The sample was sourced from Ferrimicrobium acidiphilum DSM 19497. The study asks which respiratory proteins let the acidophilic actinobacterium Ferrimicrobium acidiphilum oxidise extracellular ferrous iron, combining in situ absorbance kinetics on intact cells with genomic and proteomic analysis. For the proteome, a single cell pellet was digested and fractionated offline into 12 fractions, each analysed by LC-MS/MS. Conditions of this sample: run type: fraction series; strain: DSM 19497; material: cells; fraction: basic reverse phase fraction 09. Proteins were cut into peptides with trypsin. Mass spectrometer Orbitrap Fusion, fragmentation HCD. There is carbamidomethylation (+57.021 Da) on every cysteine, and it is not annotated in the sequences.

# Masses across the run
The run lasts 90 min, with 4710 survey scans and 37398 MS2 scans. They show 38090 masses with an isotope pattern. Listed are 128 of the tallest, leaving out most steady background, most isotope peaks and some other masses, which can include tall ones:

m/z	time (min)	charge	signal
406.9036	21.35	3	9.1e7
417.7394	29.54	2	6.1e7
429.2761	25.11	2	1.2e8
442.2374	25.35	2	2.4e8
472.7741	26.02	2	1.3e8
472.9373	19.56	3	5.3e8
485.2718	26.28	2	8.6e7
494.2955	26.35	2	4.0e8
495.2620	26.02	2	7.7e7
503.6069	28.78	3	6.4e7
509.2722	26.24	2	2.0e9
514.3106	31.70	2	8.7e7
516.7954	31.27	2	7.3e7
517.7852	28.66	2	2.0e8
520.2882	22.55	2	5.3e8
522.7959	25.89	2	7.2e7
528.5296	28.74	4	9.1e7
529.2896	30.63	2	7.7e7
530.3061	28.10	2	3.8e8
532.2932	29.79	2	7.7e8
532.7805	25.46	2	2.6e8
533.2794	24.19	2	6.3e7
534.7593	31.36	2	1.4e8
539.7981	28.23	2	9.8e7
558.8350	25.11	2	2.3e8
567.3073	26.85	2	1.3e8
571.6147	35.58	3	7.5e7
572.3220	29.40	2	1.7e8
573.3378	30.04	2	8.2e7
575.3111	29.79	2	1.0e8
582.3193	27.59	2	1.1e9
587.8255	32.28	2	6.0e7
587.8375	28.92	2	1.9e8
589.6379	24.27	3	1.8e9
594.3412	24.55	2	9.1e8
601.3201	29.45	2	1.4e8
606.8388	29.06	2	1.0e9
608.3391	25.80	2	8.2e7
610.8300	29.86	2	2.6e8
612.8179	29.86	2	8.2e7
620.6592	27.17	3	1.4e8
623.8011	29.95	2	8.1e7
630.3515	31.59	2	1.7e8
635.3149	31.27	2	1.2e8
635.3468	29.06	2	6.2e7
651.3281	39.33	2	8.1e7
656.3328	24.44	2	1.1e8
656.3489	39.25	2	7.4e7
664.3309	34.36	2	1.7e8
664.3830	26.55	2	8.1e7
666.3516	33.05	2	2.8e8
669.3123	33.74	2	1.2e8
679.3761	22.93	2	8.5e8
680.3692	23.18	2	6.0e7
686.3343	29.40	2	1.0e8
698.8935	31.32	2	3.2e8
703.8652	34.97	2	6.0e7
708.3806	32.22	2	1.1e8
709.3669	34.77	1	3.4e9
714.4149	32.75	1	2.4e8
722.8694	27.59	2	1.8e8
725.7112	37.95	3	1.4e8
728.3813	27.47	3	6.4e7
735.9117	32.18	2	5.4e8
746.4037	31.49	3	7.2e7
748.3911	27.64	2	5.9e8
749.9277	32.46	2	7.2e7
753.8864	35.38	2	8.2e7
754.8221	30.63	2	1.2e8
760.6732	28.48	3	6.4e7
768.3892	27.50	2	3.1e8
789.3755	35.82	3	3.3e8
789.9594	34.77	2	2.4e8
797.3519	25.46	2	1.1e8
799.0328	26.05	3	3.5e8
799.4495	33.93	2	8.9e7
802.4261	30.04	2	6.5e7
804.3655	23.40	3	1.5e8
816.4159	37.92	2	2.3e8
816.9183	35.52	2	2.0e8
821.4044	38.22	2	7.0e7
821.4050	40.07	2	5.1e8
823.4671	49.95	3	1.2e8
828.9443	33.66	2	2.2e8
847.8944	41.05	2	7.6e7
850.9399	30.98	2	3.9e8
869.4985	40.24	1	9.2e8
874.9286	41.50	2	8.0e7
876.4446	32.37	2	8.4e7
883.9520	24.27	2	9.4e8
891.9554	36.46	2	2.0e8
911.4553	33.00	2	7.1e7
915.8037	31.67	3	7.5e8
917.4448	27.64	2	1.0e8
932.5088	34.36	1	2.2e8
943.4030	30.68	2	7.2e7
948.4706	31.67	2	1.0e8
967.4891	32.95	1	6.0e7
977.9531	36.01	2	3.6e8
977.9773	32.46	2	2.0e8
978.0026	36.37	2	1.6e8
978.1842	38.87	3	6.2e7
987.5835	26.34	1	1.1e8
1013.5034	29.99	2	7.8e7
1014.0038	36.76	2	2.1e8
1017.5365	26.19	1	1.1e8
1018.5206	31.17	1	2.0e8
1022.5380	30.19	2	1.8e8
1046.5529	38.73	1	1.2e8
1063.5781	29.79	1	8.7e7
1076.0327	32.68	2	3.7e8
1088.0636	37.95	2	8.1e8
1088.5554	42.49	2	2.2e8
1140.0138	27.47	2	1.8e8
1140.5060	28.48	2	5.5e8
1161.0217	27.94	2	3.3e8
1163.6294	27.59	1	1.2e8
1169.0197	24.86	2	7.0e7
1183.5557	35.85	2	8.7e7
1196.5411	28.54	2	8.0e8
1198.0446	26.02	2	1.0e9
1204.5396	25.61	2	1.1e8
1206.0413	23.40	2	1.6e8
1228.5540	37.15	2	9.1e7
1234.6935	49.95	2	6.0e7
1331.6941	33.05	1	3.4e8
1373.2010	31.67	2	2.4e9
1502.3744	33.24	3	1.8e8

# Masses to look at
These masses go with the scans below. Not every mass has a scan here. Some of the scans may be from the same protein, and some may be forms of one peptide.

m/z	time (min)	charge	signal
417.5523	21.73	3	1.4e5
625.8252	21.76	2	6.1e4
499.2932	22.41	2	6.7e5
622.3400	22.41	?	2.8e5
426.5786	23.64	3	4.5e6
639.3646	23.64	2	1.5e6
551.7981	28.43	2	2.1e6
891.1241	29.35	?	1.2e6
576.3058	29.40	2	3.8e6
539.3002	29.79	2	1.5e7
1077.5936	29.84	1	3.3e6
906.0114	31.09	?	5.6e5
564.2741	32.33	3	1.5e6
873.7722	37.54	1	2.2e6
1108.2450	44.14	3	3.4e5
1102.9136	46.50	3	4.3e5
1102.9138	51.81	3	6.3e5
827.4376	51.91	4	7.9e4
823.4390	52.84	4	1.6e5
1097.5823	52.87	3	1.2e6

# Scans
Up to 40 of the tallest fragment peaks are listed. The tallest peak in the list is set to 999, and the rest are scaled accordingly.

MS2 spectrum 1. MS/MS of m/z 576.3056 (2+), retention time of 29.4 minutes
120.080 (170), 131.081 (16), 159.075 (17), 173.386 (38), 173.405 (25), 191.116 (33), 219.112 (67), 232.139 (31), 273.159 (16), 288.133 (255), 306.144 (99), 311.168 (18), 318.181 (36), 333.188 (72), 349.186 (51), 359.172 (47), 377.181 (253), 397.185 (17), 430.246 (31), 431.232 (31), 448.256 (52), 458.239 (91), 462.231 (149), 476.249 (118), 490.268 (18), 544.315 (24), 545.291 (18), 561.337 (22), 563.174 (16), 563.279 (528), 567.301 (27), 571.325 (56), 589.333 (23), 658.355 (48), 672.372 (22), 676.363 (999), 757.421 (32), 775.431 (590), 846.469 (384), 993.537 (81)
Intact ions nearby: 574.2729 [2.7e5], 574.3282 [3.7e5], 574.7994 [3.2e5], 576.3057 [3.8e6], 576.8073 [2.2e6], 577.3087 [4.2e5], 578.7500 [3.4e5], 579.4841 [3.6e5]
Annotation: 232.139 (y2); 333.188 (y3); 462.231 (y4); 563.279 (y5); 676.363 (y6); 775.431 (y7); 846.469 (y8); 993.537 (y9); 159.075 (b2); 306.144 (b3); 377.181 (b4); 476.249 (b5); 589.333 (b6); 658.355 (y6-H2O); 757.421 (y7-H2O); 288.133 (b3-H2O); 359.172 (b4-H2O); 458.239 (b5-H2O); 571.325 (b6-H2O); 672.372 (b7-H2O); 131.081 (a2); 349.186 (a4); 448.256 (a5); 561.337 (a6); 567.301 (prec-H2O++); 191.116 (FA-CO internal); 219.112 (FA internal); 318.181 (FAV internal); 120.080 (F immonium)
Top candidate: GTFAVLTETGR
Probability correct: 0.99

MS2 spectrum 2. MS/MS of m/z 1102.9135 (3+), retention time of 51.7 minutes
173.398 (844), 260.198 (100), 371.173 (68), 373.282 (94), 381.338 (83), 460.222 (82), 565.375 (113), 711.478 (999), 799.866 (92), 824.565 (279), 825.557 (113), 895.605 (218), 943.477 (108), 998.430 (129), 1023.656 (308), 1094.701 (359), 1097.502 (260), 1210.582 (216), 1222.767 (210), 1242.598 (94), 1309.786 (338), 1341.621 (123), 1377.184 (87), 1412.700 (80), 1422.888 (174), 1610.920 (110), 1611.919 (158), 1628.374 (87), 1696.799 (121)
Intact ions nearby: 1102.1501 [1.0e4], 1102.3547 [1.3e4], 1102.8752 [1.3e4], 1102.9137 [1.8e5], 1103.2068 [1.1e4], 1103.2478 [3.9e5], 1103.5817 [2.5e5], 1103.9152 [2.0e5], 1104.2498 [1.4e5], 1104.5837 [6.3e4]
Annotation: 260.198 (y2); 373.282 (y3); 711.478 (y6); 824.565 (y7); 895.605 (y8); 1023.656 (y9); 1094.701 (y10); 1222.767 (y11); 1309.786 (y12); 1422.888 (y13); 1610.920 (y15); 998.430 (b9); 1097.502 (b10); 1210.582 (b11); 1341.621 (b12); 1696.799 (b16); 460.222 (MLSQ internal); 565.375 (PQLIL internal); 1611.919 (y15 isotope)
Top candidate: AM[+15.9949]TTFSSQQVLMQAGVGMLSQAQALPQLILK
Probability correct: 0.99

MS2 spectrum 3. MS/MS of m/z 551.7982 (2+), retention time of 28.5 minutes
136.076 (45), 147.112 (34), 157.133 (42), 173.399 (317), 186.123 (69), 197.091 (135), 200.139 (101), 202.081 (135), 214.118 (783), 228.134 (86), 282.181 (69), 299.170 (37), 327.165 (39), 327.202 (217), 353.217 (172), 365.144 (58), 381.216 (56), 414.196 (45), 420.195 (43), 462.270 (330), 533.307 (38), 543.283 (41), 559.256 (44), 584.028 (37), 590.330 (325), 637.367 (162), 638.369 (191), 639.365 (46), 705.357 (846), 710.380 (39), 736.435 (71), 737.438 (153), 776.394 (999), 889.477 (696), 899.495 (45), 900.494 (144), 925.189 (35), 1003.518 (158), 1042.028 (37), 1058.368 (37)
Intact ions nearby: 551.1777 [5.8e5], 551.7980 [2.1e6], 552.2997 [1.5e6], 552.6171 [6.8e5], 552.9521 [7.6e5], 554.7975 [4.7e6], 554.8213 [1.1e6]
Annotation: 147.112 (y1); 462.270 (y4); 533.307 (y5); 590.330 (y6); 705.357 (y7); 776.394 (y8); 889.477 (y9); 1003.518 (y10); 214.118 (b2); 327.202 (b3); 200.139 (y2-H2O); 197.091 (b2-NH3); 381.216 (b4-NH3); 186.123 (a2); 543.283 (prec-NH3++); 228.134 (NL internal); 299.170 (NLA internal); 414.196 (NLAD internal)
Top candidate: VNLADGAPFAK
Probability correct: 0.99
Probably mixed in: SNYVYLSVR/2 at m/z 550.79, with 202.081 (b2); 365.144 (b3); 637.367 (y5); 736.435 (y6); 899.495 (y7)

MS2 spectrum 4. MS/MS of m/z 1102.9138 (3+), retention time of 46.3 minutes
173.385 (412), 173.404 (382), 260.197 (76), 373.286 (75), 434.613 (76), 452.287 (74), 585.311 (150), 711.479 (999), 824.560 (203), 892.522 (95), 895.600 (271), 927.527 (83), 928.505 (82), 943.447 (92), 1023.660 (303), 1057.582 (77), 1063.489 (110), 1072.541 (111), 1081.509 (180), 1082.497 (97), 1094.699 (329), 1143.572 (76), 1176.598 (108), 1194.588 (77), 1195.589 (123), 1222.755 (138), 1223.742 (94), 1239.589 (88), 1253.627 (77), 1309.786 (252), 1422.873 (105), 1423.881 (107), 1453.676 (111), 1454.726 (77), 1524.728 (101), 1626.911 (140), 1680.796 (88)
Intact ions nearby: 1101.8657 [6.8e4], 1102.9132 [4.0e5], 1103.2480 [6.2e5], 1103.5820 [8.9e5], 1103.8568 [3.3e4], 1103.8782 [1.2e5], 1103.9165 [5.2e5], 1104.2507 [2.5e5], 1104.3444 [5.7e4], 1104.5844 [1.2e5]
The same precursor as scan 2, but 5 min earlier. A modification may sit on another residue here, which would move the fragments between the two sites. Shared peaks include scan 2's y6, y7, y8, y9, y10, y11, y12 and y13.
Annotation: 260.197 (y2); 373.286 (y3); 711.479 (y6); 824.560 (y7); 895.600 (y8); 1023.660 (y9); 1094.699 (y10); 1222.755 (y11); 1309.786 (y12); 1422.873 (y13); 1626.911 (y15); 927.527 (y18++); 1081.509 (b10); 1194.588 (b11); 1453.676 (b13); 1524.728 (b14); 1680.796 (b16); 1063.489 (b10-H2O); 452.287 (LPQL internal); 1423.881 (y13 isotope)
Top candidate: AMTTFSSQQVLMQAGVGM[+15.9949]LSQAQALPQLILK
Probability correct: 0.98

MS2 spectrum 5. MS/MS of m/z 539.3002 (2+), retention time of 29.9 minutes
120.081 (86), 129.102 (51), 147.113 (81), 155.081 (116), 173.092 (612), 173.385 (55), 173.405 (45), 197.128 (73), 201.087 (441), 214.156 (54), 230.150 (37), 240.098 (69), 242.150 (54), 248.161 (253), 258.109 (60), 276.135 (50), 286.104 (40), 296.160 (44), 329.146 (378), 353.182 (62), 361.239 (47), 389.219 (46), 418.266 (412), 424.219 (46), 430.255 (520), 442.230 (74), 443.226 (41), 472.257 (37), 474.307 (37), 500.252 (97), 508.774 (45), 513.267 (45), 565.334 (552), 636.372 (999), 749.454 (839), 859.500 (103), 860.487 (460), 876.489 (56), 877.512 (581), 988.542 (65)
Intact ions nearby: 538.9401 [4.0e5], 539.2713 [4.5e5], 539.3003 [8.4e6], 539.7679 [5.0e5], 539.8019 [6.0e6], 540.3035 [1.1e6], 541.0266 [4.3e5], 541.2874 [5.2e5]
Annotation: 147.113 (y1); 248.161 (y2); 418.266 (y4); 565.334 (y5); 636.372 (y6); 749.454 (y7); 877.512 (y8); 201.087 (b2); 329.146 (b3); 442.230 (b4); 513.267 (b5); 129.102 (y1-H2O); 230.150 (y2-H2O); 859.500 (y8-H2O); 860.487 (y8-NH3); 430.255 (y8-H2O++); 988.542 (y9-H2O); 424.219 (b4-H2O); 173.092 (a2); 214.156 (QL-CO internal); 240.098 (EQ-H2O internal); 242.150 (QL internal); 258.109 (EQ internal); 276.135 (AFG internal); 389.219 (LAFG internal); 120.081 (F immonium)
Top candidate: AEQLAFGLTK
Probability correct: 0.99

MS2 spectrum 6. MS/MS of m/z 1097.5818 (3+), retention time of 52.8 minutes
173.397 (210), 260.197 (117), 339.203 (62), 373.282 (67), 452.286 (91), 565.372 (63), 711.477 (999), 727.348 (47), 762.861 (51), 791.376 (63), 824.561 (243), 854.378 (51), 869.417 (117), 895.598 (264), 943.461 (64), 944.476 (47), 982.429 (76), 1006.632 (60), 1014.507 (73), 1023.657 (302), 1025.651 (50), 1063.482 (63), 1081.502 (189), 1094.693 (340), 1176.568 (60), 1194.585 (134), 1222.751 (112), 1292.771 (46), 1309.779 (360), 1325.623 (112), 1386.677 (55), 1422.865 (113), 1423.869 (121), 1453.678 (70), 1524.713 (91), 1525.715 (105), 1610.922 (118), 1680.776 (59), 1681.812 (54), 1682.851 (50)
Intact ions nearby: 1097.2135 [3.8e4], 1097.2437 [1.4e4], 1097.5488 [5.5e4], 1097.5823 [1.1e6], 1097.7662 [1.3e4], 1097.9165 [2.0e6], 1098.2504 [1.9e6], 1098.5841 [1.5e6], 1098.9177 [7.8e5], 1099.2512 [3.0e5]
Relative to scan 2, this peptide measures about 16.00 Da lighter. Shared peaks include that scan's y7, y8, y9, y10, y11, y12, y13 and y15. Moved by the same mass: scan 2's b9 to 982.429, b10 to 1081.502, b11 to 1194.585, b12 to 1325.623.
Annotation: 260.197 (y2); 373.282 (y3); 711.477 (y6); 824.561 (y7); 895.598 (y8); 1023.657 (y9); 1094.693 (y10); 1222.751 (y11); 1309.779 (y12); 1422.865 (y13); 1610.922 (y15); 854.378 (b8); 982.429 (b9); 1081.502 (b10); 1194.585 (b11); 1325.623 (b12); 1453.678 (b13); 1524.713 (b14); 1006.632 (y9-NH3); 1292.771 (y12-NH3); 1063.482 (b10-H2O); 1176.568 (b11-H2O); 339.203 (LPQ internal); 452.286 (LPQL internal); 565.372 (PQLIL internal); 1423.869 (y13 isotope); 1525.715 (b14 isotope)
Top candidate: AMTTFSSQQVLMQAGVGMLSQAQALPQLILK
Probability correct: 0.99

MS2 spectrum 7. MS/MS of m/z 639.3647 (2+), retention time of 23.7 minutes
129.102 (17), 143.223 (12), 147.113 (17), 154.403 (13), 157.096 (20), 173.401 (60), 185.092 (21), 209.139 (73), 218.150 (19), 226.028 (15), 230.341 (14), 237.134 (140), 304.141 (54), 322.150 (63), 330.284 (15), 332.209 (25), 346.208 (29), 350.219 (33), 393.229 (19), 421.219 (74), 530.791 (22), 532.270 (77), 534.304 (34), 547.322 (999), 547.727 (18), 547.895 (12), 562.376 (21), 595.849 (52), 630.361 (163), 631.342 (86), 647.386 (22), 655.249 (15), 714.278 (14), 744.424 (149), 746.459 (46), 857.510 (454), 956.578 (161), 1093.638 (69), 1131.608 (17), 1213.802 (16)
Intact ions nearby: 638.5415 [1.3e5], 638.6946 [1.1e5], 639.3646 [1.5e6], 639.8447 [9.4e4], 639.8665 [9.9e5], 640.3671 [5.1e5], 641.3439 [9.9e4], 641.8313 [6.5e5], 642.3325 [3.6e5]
Annotation: 147.113 (y1); 218.150 (y2); 346.208 (y4); 532.270 (y6); 631.342 (y7); 744.424 (y8); 857.510 (y9); 956.578 (y10); 1093.638 (y11); 547.322 (y11++); 595.849 (y12++); 185.092 (b2); 322.150 (b3); 421.219 (b4); 534.304 (b5); 647.386 (b6); 746.459 (b7); 530.791 (b11++); 1131.608 (b12); 129.102 (y1-H2O); 304.141 (b3-H2O); 157.096 (a2); 630.361 (prec-H2O++); 209.139 (HV-CO internal); 237.134 (HV internal); 350.219 (HVL internal)
Top candidate: SPHVLLVGEGAAK
Probability correct: 0.99

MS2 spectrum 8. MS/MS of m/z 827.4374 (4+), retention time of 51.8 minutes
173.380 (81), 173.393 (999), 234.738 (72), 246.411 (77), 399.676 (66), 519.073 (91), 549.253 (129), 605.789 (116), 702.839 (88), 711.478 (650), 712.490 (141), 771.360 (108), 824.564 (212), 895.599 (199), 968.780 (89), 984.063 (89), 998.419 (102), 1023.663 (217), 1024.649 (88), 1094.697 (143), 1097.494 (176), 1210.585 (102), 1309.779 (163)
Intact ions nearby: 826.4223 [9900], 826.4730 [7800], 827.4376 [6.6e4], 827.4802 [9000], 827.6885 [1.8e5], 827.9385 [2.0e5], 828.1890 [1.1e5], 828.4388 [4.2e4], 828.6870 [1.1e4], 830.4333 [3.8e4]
The same neutral mass as scan 4, in a different charge state, but 5 min later. A modification may sit on another residue here, which would move the fragments between the two sites. Recurring here: that scan's y6, y7, y8, y9, y10 and y12.
Annotation: 711.478 (y6); 824.564 (y7); 895.599 (y8); 1023.663 (y9); 1094.697 (y10); 1309.779 (y12); 998.419 (b9); 1097.494 (b10); 1210.585 (b11)
Top candidate: AM[+15.9949]TTFSSQQVLMQAGVGMLSQAQALPQLILK
Probability correct: 0.90

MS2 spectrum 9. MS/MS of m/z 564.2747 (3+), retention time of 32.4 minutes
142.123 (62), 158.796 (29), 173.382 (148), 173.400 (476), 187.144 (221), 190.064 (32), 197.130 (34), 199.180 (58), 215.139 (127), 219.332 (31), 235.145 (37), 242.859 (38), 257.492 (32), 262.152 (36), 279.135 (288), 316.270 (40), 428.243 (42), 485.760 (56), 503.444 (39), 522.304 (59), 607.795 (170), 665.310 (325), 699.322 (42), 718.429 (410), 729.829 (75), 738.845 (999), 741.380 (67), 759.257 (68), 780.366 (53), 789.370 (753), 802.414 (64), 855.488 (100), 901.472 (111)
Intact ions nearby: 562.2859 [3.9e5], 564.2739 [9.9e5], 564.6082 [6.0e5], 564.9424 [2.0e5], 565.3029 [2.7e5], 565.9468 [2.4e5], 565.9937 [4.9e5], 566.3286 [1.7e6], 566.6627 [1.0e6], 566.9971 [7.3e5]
Annotation: 262.152 (y2); 522.304 (y4); 718.429 (y6); 855.488 (y7); 428.243 (y7++); 485.760 (y8++); 607.795 (y10++); 665.310 (y11++); 738.845 (y12++); 789.370 (y13++); 215.139 (b2); 780.366 (y13-H2O++); 197.130 (b2-H2O); 187.144 (a2)
Top candidate: ITFDDEDHPVLFSR
Probability correct: 0.99

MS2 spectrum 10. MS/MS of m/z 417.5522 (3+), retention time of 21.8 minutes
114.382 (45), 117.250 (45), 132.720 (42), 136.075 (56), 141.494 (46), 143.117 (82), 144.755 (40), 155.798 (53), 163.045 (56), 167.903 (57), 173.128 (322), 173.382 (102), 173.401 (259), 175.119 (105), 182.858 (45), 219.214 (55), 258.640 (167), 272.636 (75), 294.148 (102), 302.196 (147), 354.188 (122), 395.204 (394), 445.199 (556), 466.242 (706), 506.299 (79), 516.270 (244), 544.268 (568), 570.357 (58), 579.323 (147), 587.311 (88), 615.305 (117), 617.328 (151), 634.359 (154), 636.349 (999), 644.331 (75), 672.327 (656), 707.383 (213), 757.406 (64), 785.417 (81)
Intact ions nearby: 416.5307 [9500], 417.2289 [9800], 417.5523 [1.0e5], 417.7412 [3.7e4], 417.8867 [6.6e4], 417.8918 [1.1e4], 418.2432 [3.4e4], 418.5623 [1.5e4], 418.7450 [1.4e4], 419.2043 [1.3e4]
Annotation: 175.119 (y1); 395.204 (y3); 466.242 (y4); 579.323 (y5); 636.349 (y6); 707.383 (y7); 445.199 (b4); 544.268 (b5); 272.636 (b5++); 615.305 (b6); 672.327 (b7); 785.417 (b8); 516.270 (a5); 587.311 (a6); 644.331 (a7); 136.075 (Y immonium)
Top candidate: RAGCVAGLAGYR
Probability correct: 0.99

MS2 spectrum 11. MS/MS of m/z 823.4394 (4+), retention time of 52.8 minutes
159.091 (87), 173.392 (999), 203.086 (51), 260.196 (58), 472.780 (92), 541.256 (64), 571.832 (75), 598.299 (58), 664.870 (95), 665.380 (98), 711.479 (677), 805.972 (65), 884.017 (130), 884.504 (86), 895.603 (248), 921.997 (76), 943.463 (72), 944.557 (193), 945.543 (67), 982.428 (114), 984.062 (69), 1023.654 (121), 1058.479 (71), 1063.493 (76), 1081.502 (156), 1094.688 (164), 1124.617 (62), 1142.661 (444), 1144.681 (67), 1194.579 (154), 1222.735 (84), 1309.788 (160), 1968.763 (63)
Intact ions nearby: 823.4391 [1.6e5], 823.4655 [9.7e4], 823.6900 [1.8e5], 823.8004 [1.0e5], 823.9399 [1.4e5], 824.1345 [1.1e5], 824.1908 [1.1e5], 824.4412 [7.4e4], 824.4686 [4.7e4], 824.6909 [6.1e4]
The same neutral mass as scan 6, in a different charge state and at about the same time. Shared peaks include that scan's b11, y2, y6, y8, y9, y10, y11 and y12.
Annotation: 260.196 (y2); 711.479 (y6); 895.603 (y8); 1023.654 (y9); 1094.688 (y10); 1222.735 (y11); 1309.788 (y12); 805.972 (y15++); 884.017 (y17++); 203.086 (b2); 982.428 (b9); 1081.502 (b10); 1194.579 (b11); 1063.493 (b10-H2O)
Top candidate: AMTTFSSQQVLMQAGVGMLSQAQALPQLILK
Probability correct: 0.90

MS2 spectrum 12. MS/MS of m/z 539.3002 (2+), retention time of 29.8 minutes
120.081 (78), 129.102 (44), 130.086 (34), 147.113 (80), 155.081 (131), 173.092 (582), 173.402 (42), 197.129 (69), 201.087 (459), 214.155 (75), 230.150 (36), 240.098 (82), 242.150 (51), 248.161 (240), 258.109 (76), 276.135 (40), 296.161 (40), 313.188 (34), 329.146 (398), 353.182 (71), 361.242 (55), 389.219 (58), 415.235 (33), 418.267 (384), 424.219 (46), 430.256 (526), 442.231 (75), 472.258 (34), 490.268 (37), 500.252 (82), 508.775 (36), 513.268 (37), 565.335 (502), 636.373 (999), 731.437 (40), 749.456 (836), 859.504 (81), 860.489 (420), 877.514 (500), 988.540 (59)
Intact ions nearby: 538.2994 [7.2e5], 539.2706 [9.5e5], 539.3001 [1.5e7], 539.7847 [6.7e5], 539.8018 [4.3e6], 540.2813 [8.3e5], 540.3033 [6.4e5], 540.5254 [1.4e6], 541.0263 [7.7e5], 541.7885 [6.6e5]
Same precursor as scan 5 and at about the same time. Shared peaks include scan 5's b5, y1, y2, y4, y5, y6, y7 and y8.
Annotation: 147.113 (y1); 248.161 (y2); 361.242 (y3); 418.267 (y4); 565.335 (y5); 636.373 (y6); 749.456 (y7); 877.514 (y8); 201.087 (b2); 329.146 (b3); 442.231 (b4); 513.268 (b5); 129.102 (y1-H2O); 130.086 (y1-NH3); 230.150 (y2-H2O); 859.504 (y8-H2O); 860.489 (y8-NH3); 430.256 (y8-H2O++); 988.540 (y9-H2O); 424.219 (b4-H2O); 173.092 (a2); 214.155 (QL-CO internal); 240.098 (EQ-H2O internal); 242.150 (QL internal); 258.109 (EQ internal); 276.135 (AFG internal); 313.188 (QLA internal); 389.219 (LAFG internal); 120.081 (F immonium)
Top candidate: AEQLAFGLTK
Probability correct: 0.99

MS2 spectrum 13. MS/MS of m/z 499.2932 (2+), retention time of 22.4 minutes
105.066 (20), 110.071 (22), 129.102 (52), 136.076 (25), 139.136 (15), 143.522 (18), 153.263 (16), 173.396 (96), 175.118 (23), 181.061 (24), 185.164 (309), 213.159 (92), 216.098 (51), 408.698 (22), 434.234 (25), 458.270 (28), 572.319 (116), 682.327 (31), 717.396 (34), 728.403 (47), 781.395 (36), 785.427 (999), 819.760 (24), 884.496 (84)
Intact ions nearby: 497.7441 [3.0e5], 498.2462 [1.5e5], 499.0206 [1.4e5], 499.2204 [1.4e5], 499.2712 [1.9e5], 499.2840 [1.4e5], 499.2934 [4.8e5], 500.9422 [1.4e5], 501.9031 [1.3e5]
Annotation: 175.118 (y1); 458.270 (y4); 572.319 (y5); 728.403 (y7); 785.427 (y8); 884.496 (y9); 213.159 (b2); 434.234 (y9-NH3++); 185.164 (a2)
Top candidate: LVGGVNSPVR
Probability correct: 0.99

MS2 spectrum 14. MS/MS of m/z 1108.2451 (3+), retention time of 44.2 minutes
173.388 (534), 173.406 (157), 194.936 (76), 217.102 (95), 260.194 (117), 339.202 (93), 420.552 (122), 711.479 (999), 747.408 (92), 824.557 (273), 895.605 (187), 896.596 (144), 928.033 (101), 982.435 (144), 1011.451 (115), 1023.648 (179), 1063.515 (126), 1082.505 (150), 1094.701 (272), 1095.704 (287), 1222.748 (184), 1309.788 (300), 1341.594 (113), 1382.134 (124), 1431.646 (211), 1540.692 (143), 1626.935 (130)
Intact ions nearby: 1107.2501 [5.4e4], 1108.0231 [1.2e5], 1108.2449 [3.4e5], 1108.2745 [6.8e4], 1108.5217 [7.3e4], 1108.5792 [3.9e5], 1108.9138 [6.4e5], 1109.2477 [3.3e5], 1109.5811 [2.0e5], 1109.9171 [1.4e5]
Relative to scan 8, the neutral mass is about 15.99 Da heavier. Shared peaks include scan 8's y6, y7, y8, y9, y10 and y12.
Annotation: 260.194 (y2); 711.479 (y6); 824.557 (y7); 895.605 (y8); 1023.648 (y9); 1094.701 (y10); 1222.748 (y11); 1309.788 (y12); 1626.935 (y15); 982.435 (b9); 1341.594 (b12); 1540.692 (b14); 339.202 (LPQ internal); 1095.704 (y10 isotope)
Top candidate: AMTTFSSQQVLM[+15.9949]QAGVGM[+15.9949]LSQAQALPQLILK
Probability correct: 0.85
Also possible: AM[+15.9949]TTFSSQQVLMQAGVGM[+15.9949]LSQAQALPQLILK - 0.05
Same sequence; the site is what is uncertain.

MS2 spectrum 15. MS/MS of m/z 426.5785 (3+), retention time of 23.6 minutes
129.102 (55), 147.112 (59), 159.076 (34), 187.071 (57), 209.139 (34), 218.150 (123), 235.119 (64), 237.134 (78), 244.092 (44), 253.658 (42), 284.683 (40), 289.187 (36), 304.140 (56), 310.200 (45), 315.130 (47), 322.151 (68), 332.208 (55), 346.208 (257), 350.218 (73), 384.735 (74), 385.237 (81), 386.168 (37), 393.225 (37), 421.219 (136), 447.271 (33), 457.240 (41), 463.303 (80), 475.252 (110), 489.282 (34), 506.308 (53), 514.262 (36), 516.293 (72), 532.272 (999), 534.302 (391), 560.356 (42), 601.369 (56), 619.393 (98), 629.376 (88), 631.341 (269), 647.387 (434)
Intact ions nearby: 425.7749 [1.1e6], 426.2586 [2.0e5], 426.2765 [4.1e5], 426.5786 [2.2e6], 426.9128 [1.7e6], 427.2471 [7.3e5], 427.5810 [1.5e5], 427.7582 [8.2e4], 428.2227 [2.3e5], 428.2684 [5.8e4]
Same neutral mass as scan 7, at another charge and at about the same time. Recurring here: scan 7's b4, b5, b6, y1, y2, y4, y6 and y7.
Annotation: 147.112 (y1); 218.150 (y2); 289.187 (y3); 346.208 (y4); 475.252 (y5); 532.272 (y6); 631.341 (y7); 322.151 (b3); 421.219 (b4); 534.302 (b5); 647.387 (b6); 129.102 (y1-H2O); 457.240 (y5-H2O); 514.262 (y6-H2O); 304.140 (b3-H2O); 516.293 (b5-H2O); 629.376 (b6-H2O); 393.225 (a4); 506.308 (a5); 619.393 (a6); 159.076 (GE-CO internal); 187.071 (GE internal); 209.139 (HV-CO internal); 235.119 (PH internal); 237.134 (HV internal); 244.092 (GEG internal); 315.130 (GEGA internal); 350.218 (HVL internal); 447.271 (PHVL internal); 463.303 (HVLL internal); 560.356 (PHVLL internal)
Top candidate: SPHVLLVGEGAAK
Probability correct: 0.99

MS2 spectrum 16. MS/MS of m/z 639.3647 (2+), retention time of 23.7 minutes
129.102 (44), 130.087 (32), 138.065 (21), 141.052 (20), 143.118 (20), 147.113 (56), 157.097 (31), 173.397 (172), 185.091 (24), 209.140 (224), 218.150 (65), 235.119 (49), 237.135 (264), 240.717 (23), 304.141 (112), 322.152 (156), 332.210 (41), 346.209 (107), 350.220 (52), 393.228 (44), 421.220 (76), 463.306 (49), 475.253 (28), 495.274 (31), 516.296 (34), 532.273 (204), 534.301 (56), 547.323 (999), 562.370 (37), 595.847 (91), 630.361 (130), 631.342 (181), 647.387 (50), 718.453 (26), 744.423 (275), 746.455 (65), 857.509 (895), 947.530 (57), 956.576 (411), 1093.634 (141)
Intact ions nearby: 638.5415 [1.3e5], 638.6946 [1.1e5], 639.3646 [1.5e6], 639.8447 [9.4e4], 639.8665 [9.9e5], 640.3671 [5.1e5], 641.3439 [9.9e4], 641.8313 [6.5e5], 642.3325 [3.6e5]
Same precursor as scan 7 and at about the same time. Recurring here: that scan's y6, y7, y8, y9, y10, y11, y11++ and y12++.
Annotation: 147.113 (y1); 218.150 (y2); 346.209 (y4); 475.253 (y5); 532.273 (y6); 631.342 (y7); 744.423 (y8); 857.509 (y9); 956.576 (y10); 1093.634 (y11); 547.323 (y11++); 595.847 (y12++); 185.091 (b2); 322.152 (b3); 421.220 (b4); 534.301 (b5); 647.387 (b6); 746.455 (b7); 495.274 (b10++); 129.102 (y1-H2O); 130.087 (y1-NH3); 304.141 (b3-H2O); 516.296 (b5-H2O); 157.097 (a2); 630.361 (prec-H2O++); 209.140 (HV-CO internal); 235.119 (PH internal); 237.135 (HV internal); 350.220 (HVL internal); 463.306 (HVLL internal)
Top candidate: SPHVLLVGEGAAK
Probability correct: 0.99

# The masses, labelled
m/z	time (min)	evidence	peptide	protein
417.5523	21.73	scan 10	RAGCVAGLAGYR	N(4)-(Beta-N-acetylglucosaminyl)-L-asparaginase (A0A0D8FQ55)
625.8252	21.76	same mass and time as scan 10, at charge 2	RAGCVAGLAGYR	N(4)-(Beta-N-acetylglucosaminyl)-L-asparaginase (A0A0D8FQ55)
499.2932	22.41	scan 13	LVGGVNSPVR	hemL
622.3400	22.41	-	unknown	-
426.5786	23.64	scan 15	SPHVLLVGEGAAK	N(4)-(Beta-N-acetylglucosaminyl)-L-asparaginase (A0A0D8FQ55)
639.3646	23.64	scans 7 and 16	SPHVLLVGEGAAK	N(4)-(Beta-N-acetylglucosaminyl)-L-asparaginase (A0A0D8FQ55)
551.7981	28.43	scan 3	VNLADGAPFAK	yvoA
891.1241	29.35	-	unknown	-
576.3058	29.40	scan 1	GTFAVLTETGR	mhqR
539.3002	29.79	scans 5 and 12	AEQLAFGLTK	hemL
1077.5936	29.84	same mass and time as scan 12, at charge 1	AEQLAFGLTK	hemL
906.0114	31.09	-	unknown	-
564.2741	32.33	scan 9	ITFDDEDHPVLFSR	yvoA
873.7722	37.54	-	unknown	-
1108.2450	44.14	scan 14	AMTTFSSQQVLM[+15.9949]QAGVGM[+15.9949]LSQAQALPQLILK (site uncertain)	hag
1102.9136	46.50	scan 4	AMTTFSSQQVLMQAGVGM[+15.9949]LSQAQALPQLILK	hag
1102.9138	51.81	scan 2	AM[+15.9949]TTFSSQQVLMQAGVGMLSQAQALPQLILK	hag
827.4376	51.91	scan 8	AM[+15.9949]TTFSSQQVLMQAGVGMLSQAQALPQLILK	hag
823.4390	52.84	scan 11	AMTTFSSQQVLMQAGVGMLSQAQALPQLILK	hag
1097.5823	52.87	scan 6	AMTTFSSQQVLMQAGVGMLSQAQALPQLILK	hag

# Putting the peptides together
- Scans 3 and 9: 2 peptides of HTH-type transcriptional repressor YvoA (yvoA, A0A0D8FV31). These scans cover residues 86-96 and 167-180 of its 212 residues.
- Scans 5, 12 and 13: 2 peptides of Glutamate-1-semialdehyde 2,1-aminomutase (hemL, A0A0D8FXG7). These scans cover residues 22-31 and 327-336 of its 433 residues.
- Scans 7, 10, 15 and 16: 2 peptides of N(4)-(Beta-N-acetylglucosaminyl)-L-asparaginase (FEAC_28500, A0A0D8FQ55). These scans cover residues 69-80 and 93-105 of its 301 residues.